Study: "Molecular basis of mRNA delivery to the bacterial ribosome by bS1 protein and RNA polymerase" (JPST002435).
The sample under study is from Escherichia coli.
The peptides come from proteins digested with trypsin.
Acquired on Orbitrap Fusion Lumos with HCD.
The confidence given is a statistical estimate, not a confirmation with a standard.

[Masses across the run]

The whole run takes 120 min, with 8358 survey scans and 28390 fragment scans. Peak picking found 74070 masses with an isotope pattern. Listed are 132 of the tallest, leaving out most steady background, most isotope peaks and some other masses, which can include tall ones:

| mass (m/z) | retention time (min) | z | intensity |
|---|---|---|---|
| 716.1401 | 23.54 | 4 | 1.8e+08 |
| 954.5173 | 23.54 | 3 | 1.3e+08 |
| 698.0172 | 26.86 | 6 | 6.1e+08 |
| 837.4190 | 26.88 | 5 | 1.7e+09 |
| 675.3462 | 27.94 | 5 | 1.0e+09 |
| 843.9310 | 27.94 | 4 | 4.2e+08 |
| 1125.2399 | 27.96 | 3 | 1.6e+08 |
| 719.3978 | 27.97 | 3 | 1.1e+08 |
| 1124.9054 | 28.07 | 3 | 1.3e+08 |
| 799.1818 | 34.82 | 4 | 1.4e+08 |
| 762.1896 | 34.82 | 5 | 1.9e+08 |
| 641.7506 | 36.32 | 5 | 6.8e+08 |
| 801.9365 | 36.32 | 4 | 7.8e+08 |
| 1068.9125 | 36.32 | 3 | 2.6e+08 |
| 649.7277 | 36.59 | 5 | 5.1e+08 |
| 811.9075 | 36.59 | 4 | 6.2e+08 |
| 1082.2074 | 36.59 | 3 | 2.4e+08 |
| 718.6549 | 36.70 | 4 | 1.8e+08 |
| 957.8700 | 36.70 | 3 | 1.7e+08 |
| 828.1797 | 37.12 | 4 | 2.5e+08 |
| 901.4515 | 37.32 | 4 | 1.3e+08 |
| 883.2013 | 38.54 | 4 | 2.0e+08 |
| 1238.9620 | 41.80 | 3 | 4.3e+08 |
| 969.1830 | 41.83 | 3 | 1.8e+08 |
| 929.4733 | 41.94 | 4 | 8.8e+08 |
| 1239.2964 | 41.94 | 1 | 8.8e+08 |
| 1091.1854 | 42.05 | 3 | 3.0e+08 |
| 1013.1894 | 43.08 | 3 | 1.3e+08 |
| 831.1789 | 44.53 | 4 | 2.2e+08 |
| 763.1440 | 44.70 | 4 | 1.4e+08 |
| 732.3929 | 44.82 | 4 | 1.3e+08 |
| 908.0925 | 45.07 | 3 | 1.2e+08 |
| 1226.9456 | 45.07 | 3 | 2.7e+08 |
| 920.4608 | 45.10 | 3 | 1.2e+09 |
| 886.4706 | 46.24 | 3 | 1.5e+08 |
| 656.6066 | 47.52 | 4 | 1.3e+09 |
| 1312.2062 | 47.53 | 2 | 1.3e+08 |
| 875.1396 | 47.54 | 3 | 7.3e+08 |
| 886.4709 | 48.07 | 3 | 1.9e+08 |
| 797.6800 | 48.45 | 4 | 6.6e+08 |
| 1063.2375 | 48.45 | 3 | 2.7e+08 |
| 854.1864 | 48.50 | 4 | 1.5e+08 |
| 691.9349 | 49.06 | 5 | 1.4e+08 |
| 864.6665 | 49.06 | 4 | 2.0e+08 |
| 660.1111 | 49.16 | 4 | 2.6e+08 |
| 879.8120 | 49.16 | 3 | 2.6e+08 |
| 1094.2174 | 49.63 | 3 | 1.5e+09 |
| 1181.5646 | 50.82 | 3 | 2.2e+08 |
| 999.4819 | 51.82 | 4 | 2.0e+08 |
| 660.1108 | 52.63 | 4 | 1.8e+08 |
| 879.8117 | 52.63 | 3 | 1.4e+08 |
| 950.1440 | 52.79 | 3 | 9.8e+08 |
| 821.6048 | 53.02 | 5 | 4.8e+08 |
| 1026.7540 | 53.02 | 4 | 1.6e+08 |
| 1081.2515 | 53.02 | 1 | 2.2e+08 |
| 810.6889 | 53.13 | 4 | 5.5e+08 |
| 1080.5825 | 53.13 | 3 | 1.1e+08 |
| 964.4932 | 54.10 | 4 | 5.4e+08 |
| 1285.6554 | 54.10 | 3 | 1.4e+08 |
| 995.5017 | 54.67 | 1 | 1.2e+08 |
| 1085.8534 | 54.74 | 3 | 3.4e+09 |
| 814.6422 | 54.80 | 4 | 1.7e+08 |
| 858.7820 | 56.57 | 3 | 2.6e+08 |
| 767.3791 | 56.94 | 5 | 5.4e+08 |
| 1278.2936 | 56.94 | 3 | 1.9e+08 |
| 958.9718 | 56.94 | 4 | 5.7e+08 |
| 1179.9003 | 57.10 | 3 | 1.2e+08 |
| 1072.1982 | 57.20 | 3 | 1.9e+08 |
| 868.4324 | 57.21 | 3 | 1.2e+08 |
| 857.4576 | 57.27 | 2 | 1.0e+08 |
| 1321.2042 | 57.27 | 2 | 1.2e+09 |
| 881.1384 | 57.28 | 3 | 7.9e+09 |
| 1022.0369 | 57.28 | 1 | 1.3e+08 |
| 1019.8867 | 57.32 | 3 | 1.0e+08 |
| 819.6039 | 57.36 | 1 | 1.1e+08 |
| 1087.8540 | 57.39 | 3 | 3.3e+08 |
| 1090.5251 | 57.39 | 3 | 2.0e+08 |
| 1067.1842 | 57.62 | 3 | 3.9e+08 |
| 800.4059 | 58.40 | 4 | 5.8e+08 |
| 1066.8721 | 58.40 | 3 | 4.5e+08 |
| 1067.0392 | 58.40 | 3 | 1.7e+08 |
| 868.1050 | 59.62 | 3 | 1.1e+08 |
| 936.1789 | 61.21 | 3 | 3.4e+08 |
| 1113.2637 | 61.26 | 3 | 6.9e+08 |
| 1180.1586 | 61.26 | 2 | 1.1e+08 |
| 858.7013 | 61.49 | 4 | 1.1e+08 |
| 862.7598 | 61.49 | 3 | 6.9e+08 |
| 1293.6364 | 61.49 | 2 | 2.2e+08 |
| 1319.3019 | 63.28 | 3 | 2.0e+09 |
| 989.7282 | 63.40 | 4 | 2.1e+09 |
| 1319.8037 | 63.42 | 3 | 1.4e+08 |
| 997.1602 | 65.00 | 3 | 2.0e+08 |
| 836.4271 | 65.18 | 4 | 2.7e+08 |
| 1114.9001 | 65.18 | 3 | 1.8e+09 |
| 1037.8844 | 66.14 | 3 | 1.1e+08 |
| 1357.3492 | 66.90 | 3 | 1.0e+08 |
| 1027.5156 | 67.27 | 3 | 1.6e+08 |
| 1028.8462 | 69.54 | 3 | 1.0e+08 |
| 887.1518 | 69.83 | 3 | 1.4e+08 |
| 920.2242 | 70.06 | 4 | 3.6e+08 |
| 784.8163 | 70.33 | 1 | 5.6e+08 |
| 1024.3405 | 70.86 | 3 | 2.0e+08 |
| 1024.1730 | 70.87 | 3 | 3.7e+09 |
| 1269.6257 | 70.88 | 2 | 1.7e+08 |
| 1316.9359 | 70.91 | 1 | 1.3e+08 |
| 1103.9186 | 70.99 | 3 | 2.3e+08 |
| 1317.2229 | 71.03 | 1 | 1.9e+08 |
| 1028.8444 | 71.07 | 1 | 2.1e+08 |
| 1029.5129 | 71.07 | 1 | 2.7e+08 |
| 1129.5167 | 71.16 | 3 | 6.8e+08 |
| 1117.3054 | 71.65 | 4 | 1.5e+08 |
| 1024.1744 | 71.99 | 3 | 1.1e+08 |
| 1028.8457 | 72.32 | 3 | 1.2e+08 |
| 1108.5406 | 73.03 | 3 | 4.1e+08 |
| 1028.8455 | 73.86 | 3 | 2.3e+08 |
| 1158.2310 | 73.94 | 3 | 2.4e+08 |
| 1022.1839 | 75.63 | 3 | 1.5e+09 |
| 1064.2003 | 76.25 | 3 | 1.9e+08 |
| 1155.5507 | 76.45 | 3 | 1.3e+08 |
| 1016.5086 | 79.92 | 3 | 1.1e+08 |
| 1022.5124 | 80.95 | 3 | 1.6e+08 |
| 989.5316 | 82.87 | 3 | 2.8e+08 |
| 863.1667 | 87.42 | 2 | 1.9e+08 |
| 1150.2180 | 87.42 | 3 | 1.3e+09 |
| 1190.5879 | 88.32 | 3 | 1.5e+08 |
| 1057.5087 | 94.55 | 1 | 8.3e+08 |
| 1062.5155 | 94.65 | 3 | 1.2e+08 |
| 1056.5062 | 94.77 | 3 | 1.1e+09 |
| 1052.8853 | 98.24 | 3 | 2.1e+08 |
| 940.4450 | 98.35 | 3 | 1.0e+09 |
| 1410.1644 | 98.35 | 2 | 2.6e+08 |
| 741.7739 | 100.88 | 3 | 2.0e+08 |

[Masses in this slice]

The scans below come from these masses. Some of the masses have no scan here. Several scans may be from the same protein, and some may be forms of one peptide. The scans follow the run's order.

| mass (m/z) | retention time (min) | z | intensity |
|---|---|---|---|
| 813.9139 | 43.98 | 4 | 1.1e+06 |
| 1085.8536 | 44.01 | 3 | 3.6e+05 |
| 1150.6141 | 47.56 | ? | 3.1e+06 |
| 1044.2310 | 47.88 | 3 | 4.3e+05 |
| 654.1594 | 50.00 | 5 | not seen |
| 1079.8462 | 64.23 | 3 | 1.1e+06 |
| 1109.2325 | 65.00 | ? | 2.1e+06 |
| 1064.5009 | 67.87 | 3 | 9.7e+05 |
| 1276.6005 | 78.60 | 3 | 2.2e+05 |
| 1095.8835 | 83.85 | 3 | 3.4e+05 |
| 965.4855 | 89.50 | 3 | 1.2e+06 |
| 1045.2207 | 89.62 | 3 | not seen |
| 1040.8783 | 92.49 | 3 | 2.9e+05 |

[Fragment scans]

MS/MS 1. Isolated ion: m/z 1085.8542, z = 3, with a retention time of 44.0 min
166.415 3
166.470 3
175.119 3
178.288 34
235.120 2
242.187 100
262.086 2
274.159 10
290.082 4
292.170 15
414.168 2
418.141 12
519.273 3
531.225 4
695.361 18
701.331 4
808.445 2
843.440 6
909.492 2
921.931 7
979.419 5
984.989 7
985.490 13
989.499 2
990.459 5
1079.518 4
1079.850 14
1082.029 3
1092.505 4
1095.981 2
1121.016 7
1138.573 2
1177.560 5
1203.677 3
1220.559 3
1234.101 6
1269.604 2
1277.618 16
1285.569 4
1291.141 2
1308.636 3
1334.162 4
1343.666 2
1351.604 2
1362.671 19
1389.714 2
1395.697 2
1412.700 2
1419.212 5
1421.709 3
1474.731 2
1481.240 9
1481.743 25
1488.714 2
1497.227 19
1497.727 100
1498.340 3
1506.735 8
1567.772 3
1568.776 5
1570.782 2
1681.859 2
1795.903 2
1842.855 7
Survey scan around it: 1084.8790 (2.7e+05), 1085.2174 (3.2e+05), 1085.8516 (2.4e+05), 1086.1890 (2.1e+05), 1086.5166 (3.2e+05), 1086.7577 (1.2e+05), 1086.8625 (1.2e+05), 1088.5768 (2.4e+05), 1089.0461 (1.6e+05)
Sequence: C(cam)EQLGLSLLNFHPGSHLMQISEEDC(cam)LAR at M+1 [99%]
From: Probable endonuclease 4 (nfo, P0A6C2)
Ion assignments: 1362.671 y24++; 1277.618 y22++; 1079.850 parent-NH3+++; 418.141 b3; 1842.855 y16; 921.931 y16++; 1121.016 y19++; 1234.101 y21++; 979.419 y8; 1419.212 y25++; 1177.560 y20++; 990.459 y17++; 1092.505 y9; 701.331 b6; 1334.162 y23++; 531.225 b4; 290.082 b2; 1079.518 parent-H2O+++; 519.273 y4; 1082.029 b19++; 175.119 y1; 1220.559 y10; 1138.573 b20++; 262.086 a2; 1412.700 b12; 1351.604 y11; 1474.731 y26-NH3++

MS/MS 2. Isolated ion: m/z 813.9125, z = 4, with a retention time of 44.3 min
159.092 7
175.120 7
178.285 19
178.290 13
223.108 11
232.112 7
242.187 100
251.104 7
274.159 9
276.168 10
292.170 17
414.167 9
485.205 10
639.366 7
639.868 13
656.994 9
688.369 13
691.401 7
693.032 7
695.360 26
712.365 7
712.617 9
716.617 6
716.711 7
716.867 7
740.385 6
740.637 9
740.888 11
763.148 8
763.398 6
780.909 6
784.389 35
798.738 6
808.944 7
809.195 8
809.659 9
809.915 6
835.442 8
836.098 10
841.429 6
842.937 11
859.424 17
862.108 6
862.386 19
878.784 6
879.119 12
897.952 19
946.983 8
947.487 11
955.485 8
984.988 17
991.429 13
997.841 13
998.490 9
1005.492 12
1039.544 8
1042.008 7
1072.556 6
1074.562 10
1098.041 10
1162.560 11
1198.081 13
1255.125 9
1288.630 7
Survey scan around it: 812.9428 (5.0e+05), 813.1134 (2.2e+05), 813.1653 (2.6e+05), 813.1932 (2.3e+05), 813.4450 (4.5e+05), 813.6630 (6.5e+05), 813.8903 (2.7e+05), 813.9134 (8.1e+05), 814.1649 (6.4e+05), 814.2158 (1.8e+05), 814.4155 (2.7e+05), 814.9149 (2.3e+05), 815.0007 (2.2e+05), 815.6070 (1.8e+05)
Sequence: IKSYHDYGTFTPLQVAAIAALEGDQQC(cam)VR at M+1 [90%]
From: Glutamate-pyruvate aminotransferase AlaC (alaC, P77434)
Ion assignments: 242.187 b2; 862.386 y7; 991.429 y8; 947.487 b17++ isotope; 1074.562 b20++; 946.983 b17++; 693.032 b19+++; 716.711 b20+++; 175.120 y1

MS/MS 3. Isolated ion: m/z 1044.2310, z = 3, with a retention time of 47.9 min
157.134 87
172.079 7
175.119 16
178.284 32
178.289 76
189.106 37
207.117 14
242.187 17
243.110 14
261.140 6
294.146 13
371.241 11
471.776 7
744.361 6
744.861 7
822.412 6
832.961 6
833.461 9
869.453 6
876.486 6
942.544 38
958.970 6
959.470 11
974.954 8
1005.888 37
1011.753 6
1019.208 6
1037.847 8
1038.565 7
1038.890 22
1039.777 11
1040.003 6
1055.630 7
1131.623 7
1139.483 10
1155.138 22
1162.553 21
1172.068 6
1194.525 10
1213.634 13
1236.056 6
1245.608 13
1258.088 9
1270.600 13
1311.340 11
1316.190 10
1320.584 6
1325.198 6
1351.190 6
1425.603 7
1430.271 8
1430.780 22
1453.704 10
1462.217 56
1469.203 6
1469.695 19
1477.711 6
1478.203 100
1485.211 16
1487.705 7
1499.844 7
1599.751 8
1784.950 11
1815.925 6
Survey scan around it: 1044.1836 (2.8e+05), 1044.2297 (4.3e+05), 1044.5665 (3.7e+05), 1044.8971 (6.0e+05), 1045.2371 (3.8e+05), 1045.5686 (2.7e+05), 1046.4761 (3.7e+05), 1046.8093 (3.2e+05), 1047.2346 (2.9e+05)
Sequence: DRPLPQDLVVFGEVGLAGEIRPVPSGQER [60%]
From: DNA repair protein RadA (radA, P24554), if the peptide is right
Ion assignments: 1005.888 y28+++; 1155.138 y22++; 1430.780 y27++ isotope; 175.119 y1; 1316.190 y25-H2O++; 833.461 y16++ isotope; 1430.271 y27++; 1131.623 b21++; 1038.565 parent-NH3+++; 869.453 y8; 832.961 y16++; 822.412 b7; 1325.198 y25++

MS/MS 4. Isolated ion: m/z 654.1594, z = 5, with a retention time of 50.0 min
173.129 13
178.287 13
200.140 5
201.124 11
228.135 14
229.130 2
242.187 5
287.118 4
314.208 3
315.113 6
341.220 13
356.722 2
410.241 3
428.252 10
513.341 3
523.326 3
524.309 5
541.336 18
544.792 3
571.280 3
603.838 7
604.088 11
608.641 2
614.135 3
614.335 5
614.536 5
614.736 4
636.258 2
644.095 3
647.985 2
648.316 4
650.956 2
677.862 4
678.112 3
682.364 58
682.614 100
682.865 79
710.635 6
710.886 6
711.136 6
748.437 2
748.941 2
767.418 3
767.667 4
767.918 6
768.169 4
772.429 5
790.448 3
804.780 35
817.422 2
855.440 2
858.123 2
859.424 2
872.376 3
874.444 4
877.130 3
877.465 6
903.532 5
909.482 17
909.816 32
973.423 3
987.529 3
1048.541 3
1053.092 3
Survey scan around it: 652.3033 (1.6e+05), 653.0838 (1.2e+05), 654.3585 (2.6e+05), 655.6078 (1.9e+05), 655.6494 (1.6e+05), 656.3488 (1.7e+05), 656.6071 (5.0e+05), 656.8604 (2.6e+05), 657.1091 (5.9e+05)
Sequence: TVINIPGC(cam)PPNPHNFLATVAHIITYGKPPK [90%]
From: Hydrogenase-2 small chain (hybO, P69743)
Ion assignments: 804.780 y22+++; 909.816 y25+++ isotope; 541.336 b5; 909.482 y25+++; 341.220 y3; 173.129 a2; 201.124 b2; 428.252 b4; 877.465 y24+++ isotope; 315.113 PGC(cam) internal; 614.536 y28^5 2nd isotope; 903.532 y8; 614.335 y28^5 isotope; 772.429 y21+++; 524.309 b5-NH3; 614.736 y28^5 3rd isotope; 877.130 y24+++; 513.341 a5; 523.326 b5-H2O; 410.241 b4-H2O; 314.208 b3; 1048.541 b20-H2O++; 614.135 y28^5; 790.448 y7; 855.440 b8; 748.941 y14++ isotope; 858.123 y23+++; 748.437 y14++

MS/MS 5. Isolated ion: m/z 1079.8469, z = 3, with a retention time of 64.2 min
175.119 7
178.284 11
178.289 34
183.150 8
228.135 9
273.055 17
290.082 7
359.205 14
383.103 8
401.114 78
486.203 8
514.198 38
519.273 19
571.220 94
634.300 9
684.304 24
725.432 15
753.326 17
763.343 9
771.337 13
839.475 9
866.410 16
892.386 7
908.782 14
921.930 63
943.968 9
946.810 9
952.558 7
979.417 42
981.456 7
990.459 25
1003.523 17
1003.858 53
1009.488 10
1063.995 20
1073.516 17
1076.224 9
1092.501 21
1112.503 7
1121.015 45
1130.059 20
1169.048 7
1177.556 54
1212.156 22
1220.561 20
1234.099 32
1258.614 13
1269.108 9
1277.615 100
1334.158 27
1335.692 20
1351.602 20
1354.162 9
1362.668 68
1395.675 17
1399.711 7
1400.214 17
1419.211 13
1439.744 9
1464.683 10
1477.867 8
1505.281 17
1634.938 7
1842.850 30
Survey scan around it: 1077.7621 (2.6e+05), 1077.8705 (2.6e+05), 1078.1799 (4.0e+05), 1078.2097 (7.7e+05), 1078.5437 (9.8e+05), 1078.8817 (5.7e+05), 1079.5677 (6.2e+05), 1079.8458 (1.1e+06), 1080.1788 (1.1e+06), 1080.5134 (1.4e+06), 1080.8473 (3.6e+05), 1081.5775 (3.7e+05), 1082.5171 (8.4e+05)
Sequence: C(pyrocam)EQLGLSLLNFHPGSHLMQISEEDC(cam)LAR [75%]
From: Probable endonuclease 4 (nfo, P0A6C2), if the peptide is right
Ion assignments: 1277.615 y22++; 571.220 b5; 401.114 b3; 1362.668 y24++; 921.930 y16++; 1177.556 y20++; 1121.015 y19++; 979.417 y8; 514.198 b4; 1234.099 y21++; 1842.850 y16; 1334.158 y23++; 990.459 y17++; 684.304 b6; 1092.501 y9; 1351.602 y11; 1220.561 y10; 1130.059 b20++; 1063.995 y18++; 519.273 y4; 753.326 b7-H2O; 1073.516 b19++; 1395.675 b12; 273.055 b2; 866.410 b8-H2O; 1258.614 b11; 771.337 b7; 1419.211 y25++; 1464.683 y12; 1009.488 b18++; 1269.108 y22-NH3++; 228.135 LN internal; 943.968 b17++; 634.300 y5; 1354.162 y24-NH3++; 763.343 y6; 383.103 b3-H2O; 486.203 a4; 175.119 y1; 892.386 y7; 1169.048 y20-NH3++; 981.456 y17-H2O++; 1112.503 y19-NH3++

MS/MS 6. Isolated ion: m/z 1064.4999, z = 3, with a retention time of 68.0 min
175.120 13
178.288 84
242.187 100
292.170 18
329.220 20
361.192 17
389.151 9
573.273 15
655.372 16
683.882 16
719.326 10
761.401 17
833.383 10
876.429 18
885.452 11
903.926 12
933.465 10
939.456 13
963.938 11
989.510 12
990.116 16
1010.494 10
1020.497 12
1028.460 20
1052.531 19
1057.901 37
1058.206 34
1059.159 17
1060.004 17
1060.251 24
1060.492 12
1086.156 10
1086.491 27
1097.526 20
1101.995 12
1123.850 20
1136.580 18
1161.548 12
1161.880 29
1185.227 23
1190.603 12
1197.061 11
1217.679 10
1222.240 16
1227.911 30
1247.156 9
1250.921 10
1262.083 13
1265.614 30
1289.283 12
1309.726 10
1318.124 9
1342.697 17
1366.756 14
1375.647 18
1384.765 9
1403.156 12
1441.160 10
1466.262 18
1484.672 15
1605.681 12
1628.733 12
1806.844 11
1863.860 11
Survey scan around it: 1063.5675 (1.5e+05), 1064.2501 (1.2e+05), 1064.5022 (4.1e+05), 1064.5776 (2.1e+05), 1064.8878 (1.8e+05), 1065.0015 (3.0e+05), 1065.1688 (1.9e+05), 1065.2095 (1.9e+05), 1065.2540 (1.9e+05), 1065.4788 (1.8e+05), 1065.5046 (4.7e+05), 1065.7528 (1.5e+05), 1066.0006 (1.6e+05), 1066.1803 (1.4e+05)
Sequence: DGTINVDHGYVHEIDNFEFIDGVIDAMR [90%]
From: D-glycero-beta-D-manno-heptose-1,7-bisphosphate 7-phosphatase (gmhB, P63229)
Ion assignments: 1265.614 y11; 1028.460 b18++; 1136.580 y10; 876.429 y8; 761.401 y7; 175.120 y1; 989.510 y9; 1161.548 y20-H2O++; 1403.156 y24++; 1101.995 b19++; 963.938 b17++; 719.326 b13++; 833.383 b15++

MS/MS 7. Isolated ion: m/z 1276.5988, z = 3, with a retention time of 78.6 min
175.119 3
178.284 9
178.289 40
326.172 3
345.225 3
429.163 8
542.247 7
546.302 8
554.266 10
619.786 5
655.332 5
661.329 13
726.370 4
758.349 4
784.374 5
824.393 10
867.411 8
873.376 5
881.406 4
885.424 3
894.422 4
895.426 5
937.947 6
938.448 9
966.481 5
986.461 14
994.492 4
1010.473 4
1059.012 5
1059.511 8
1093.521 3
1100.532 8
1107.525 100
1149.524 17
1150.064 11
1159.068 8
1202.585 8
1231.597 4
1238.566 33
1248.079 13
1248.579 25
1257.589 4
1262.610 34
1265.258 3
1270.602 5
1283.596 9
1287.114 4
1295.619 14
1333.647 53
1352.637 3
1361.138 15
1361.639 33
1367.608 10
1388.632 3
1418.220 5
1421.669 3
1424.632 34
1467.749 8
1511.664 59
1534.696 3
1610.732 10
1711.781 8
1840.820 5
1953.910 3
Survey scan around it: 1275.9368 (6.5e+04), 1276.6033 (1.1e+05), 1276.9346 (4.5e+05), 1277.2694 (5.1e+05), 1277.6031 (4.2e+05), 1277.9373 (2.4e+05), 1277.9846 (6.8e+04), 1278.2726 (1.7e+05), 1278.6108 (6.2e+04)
Sequence: FSHSEGLDLYLAPDSEILETVSGEMPWYDSNGLR [99%]
From: 23S rRNA (uracil(1939)-C(5))-methyltransferase RlmD (rlmD, P55135)
Ion assignments: 1107.525 y9; 1511.664 y13; 1333.647 b12; 1262.610 b11; 1424.632 y12; 1238.566 y10; 1361.639 b25++ isotope; 1248.579 y22++ isotope; 1149.524 b10; 1361.138 b25++; 986.461 b9; 1295.619 b24++; 661.329 y6; 1248.079 y22++; 1150.064 b21-H2O++; 824.393 y7; 1367.608 y11; 1610.732 y14; 554.266 y9++; 938.448 b17++ isotope; 1283.596 y23++; 1059.511 b19++ isotope; 1159.068 b21++; 1711.781 y15; 1202.585 b22++; 429.163 PDSE internal; 1100.532 b20-H2O++; 546.302 y5; 542.247 PDSEI internal; 937.947 b17++; 1270.602 parent-H2O+++; 1840.820 y16; 655.332 PDSEIL internal; 619.786 y10++; 1059.012 b19++; 873.376 b8; 758.349 b7; 881.406 b16++; 994.492 b18++; 1010.473 y8; 175.119 y1; 345.225 y3; 1953.910 y17; 1421.669 y25++

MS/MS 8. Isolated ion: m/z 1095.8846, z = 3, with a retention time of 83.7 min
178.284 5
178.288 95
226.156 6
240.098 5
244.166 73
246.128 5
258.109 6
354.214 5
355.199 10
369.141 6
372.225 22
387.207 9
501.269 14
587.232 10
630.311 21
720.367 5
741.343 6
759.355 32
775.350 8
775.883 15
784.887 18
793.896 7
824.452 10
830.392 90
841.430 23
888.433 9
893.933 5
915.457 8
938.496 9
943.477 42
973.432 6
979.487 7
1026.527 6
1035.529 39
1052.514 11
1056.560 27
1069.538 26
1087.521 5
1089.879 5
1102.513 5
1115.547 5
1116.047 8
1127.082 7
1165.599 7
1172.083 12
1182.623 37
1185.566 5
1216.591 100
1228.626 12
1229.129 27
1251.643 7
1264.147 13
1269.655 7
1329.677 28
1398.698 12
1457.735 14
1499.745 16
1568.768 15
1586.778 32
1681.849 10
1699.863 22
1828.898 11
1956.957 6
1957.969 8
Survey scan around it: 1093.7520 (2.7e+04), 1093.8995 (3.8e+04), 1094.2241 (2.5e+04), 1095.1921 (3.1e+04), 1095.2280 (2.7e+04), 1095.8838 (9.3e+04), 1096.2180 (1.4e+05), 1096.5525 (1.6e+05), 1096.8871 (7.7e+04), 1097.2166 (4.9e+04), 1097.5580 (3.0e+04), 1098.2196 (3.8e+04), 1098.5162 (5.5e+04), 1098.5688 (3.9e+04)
Sequence: LGLPTDNLNMLSETSIEQIC(cam)LIAEEEQPK [99%]
From: DNA repair protein RadA (radA, P24554)
Ion assignments: 1216.591 y10; 830.392 y7; 244.166 y2; 943.477 y8; 1182.623 b11; 1586.778 b15; 759.355 y6; 1329.677 y11; 1056.560 y9; 1069.538 b10; 841.430 y14-H2O++; 372.225 y3; 1699.863 b16; 630.311 y5; 784.887 y13-H2O++; 1499.745 b14; 1568.768 b15-H2O; 1457.735 y12; 501.269 y4; 1398.698 b13; 1052.514 y18++; 1828.898 b17; 1681.849 b16-H2O; 355.199 y3-NH3; 824.452 b8; 938.496 b9; 387.207 IC(cam)L internal; 1957.969 b18 isotope; 1269.655 b12; 1165.599 b11-NH3; 793.896 y13++; 1251.643 b12-H2O; 741.343 y6-H2O; 258.109 EQ internal; 226.156 y2-H2O; 1956.957 b18; 354.214 y3-H2O; 240.098 EQ-H2O internal; 1089.879 parent-H2O+++; 720.367 y12-H2O++

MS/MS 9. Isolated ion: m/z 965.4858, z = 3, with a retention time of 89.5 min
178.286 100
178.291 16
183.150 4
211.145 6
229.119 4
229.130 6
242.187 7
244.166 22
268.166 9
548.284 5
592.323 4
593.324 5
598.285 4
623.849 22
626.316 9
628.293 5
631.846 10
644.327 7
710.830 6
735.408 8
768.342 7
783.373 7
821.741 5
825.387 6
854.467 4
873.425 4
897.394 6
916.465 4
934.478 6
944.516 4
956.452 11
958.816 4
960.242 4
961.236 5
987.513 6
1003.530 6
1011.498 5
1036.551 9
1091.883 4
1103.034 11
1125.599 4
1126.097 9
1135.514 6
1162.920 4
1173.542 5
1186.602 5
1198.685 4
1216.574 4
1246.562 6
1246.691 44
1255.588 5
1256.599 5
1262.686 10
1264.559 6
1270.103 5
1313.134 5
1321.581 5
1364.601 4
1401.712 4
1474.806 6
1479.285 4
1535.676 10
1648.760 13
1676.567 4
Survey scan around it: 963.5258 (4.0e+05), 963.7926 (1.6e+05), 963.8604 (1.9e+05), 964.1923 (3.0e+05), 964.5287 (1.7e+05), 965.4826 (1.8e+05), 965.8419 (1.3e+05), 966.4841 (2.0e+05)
Sequence: NSVETM(ox)MVNLEGVDIPLGMISQYLPK [45%]; NSVETMM(ox)VNLEGVDIPLGMISQYLPK [45%]
Positional isomers that this scan does not fully resolve.
From: D-tagatose-1,6-bisphosphate aldolase subunit GatZ (gatZ, P0C8J8)
Ion assignments (first sequence): 1246.691 y11; 623.849 y11++; 244.166 y2; 1648.760 b15; 1535.676 b14; 1036.551 y9; 268.166 PLG internal; 735.408 y6; 1474.806 y13; 1135.514 b10; 1264.559 b11; 1321.581 b12

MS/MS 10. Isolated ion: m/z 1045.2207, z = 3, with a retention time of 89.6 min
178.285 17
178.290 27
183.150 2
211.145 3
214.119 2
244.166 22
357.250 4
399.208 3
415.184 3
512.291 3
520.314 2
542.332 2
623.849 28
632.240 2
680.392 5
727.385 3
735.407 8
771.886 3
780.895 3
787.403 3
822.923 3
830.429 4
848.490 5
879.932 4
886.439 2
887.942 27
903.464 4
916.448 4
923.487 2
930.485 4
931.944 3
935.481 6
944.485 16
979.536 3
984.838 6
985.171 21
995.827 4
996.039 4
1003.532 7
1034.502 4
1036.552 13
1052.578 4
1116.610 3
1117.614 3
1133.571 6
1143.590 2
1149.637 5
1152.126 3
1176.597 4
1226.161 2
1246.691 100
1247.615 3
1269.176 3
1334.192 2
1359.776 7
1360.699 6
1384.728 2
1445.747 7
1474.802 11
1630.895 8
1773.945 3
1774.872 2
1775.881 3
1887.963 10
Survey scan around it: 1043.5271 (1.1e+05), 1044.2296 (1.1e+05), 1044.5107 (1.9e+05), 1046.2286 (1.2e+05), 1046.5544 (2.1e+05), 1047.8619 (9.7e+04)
Sequence: IKNSVETMMVNLE(me)GVDIPLGMISQYLPK [90%]
From: D-tagatose-1,6-bisphosphate aldolase subunit GatZ (gatZ, P0C8J8)
Ion assignments: 1246.691 y11; 623.849 y11++; 887.942 b16++; 244.166 y2; 944.485 b17++; 1036.552 y9; 1474.802 y13; 1887.963 b17; 735.407 y6; 1630.895 y15; 1445.747 b26++; 1359.776 y12; 1360.699 b12; 935.481 b17-H2O++; 1133.571 b10; 1149.637 y10; 680.392 y12++; 848.490 y7; 1034.502 b9; 903.464 b8; 830.429 b15++; 357.250 y3; 415.184 E(me)GVD internal; 780.895 b14++; 512.291 PLGMI internal; 771.886 b14-H2O++; 399.208 PLGM internal; 1247.615 b11; 979.536 y8; 1773.945 y16; 211.145 IP internal; 1775.881 b16 isotope; 214.119 VN internal; 520.314 y4; 1143.590 b21++; 886.439 b8-NH3; 542.332 b5; 1774.872 b16; 183.150 IP-CO internal

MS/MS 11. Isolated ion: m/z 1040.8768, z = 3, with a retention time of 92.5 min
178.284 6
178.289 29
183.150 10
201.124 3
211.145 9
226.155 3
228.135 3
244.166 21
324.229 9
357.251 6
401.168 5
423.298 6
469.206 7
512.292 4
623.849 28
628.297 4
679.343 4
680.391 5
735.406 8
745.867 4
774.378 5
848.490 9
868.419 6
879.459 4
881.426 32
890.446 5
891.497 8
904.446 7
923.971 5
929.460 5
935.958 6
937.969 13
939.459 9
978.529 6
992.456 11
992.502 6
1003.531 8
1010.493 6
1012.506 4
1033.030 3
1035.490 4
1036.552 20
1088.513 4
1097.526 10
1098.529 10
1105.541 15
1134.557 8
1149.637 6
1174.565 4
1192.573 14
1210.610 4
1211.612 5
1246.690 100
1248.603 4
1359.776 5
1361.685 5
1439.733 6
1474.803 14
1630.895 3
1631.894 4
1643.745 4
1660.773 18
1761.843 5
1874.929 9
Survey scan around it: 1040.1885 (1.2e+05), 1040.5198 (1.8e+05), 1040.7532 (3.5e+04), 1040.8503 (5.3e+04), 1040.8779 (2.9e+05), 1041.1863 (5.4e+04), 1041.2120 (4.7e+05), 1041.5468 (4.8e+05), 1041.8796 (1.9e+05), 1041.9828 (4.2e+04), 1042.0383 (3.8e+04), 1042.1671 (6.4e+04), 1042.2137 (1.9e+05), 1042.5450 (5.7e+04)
Against scan 10, the neutral mass is about 13.03 Da lighter. Shared peaks include scan 10's y9, y10, y11, y11++, y12, y12++, y13 and y15. Moved by the same mass, divided by the ion's charge: scan 10's b14++ to 774.378, b16 to 1761.843, b16++ to 881.426, b17 to 1874.929, b17++ to 937.969.
Sequence: IKN(deam)SVETMMVNLEGVDIPLGMISQYLPK [85%]
From: D-tagatose-1,6-bisphosphate aldolase subunit GatZ (gatZ, P0C8J8)
Ion assignments: 1246.690 y11; 881.426 b16++; 623.849 y11++; 244.166 y2; 1036.552 y9; 1474.803 y13; 937.969 b17++; 183.150 IP-CO internal; 1874.929 b17; 324.229 IPL internal; 211.145 IP internal; 848.490 y7; 1134.557 b10; 735.406 y6; 904.446 b8; 1149.637 y10; 357.251 y3; 1361.685 b12; 774.378 b14++; 929.460 b17-NH3++; 680.391 y12++; 401.168 EGVD internal; 1761.843 b16; 1359.776 y12; 1631.894 y15 isotope; 1248.603 b11; 1035.490 b9; 512.292 PLGMI internal; 745.867 b13++; 201.124 IS internal; 226.155 y2-H2O; 228.135 NL internal; 1630.895 y15

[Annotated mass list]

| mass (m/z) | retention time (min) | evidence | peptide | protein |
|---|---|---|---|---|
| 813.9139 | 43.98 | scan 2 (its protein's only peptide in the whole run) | IKSYHDYGTFTPLQVAAIAALEGDQQC(cam)VR at M+1 | alaC (rests on one peptide) |
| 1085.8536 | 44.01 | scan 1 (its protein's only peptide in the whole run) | C(cam)EQLGLSLLNFHPGSHLMQISEEDC(cam)LAR at M+1 | nfo (rests on one peptide) |
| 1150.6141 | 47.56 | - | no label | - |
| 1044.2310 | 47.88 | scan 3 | DRPLPQDLVVFGEVGLAGEIRPVPSGQER (uncertain) | radA, if the peptide is right |
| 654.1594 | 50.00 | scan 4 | TVINIPGC(cam)PPNPHNFLATVAHIITYGKPPK | hybO |
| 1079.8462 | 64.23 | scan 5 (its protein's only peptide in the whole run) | C(pyrocam)EQLGLSLLNFHPGSHLMQISEEDC(cam)LAR (uncertain) | nfo, if the peptide is right (rests on one peptide) |
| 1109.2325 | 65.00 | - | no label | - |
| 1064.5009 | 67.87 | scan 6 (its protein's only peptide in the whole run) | DGTINVDHGYVHEIDNFEFIDGVIDAMR | gmhB (rests on one peptide) |
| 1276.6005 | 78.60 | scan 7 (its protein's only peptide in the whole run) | FSHSEGLDLYLAPDSEILETVSGEMPWYDSNGLR | rlmD (rests on one peptide) |
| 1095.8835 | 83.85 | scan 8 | LGLPTDNLNMLSETSIEQIC(cam)LIAEEEQPK | radA |
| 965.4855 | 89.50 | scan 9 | NSVETM(ox)MVNLEGVDIPLGMISQYLPK (site uncertain) | gatZ |
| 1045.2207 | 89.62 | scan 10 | IKNSVETMMVNLE(me)GVDIPLGMISQYLPK | gatZ |
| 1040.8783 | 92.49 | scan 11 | IKN(deam)SVETMMVNLEGVDIPLGMISQYLPK | gatZ |

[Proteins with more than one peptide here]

- Scans 9, 10 and 11: 2 peptides of D-tagatose-1,6-bisphosphate aldolase subunit GatZ (gatZ, P0C8J8). These scans cover residues 358-385 of its 420 residues.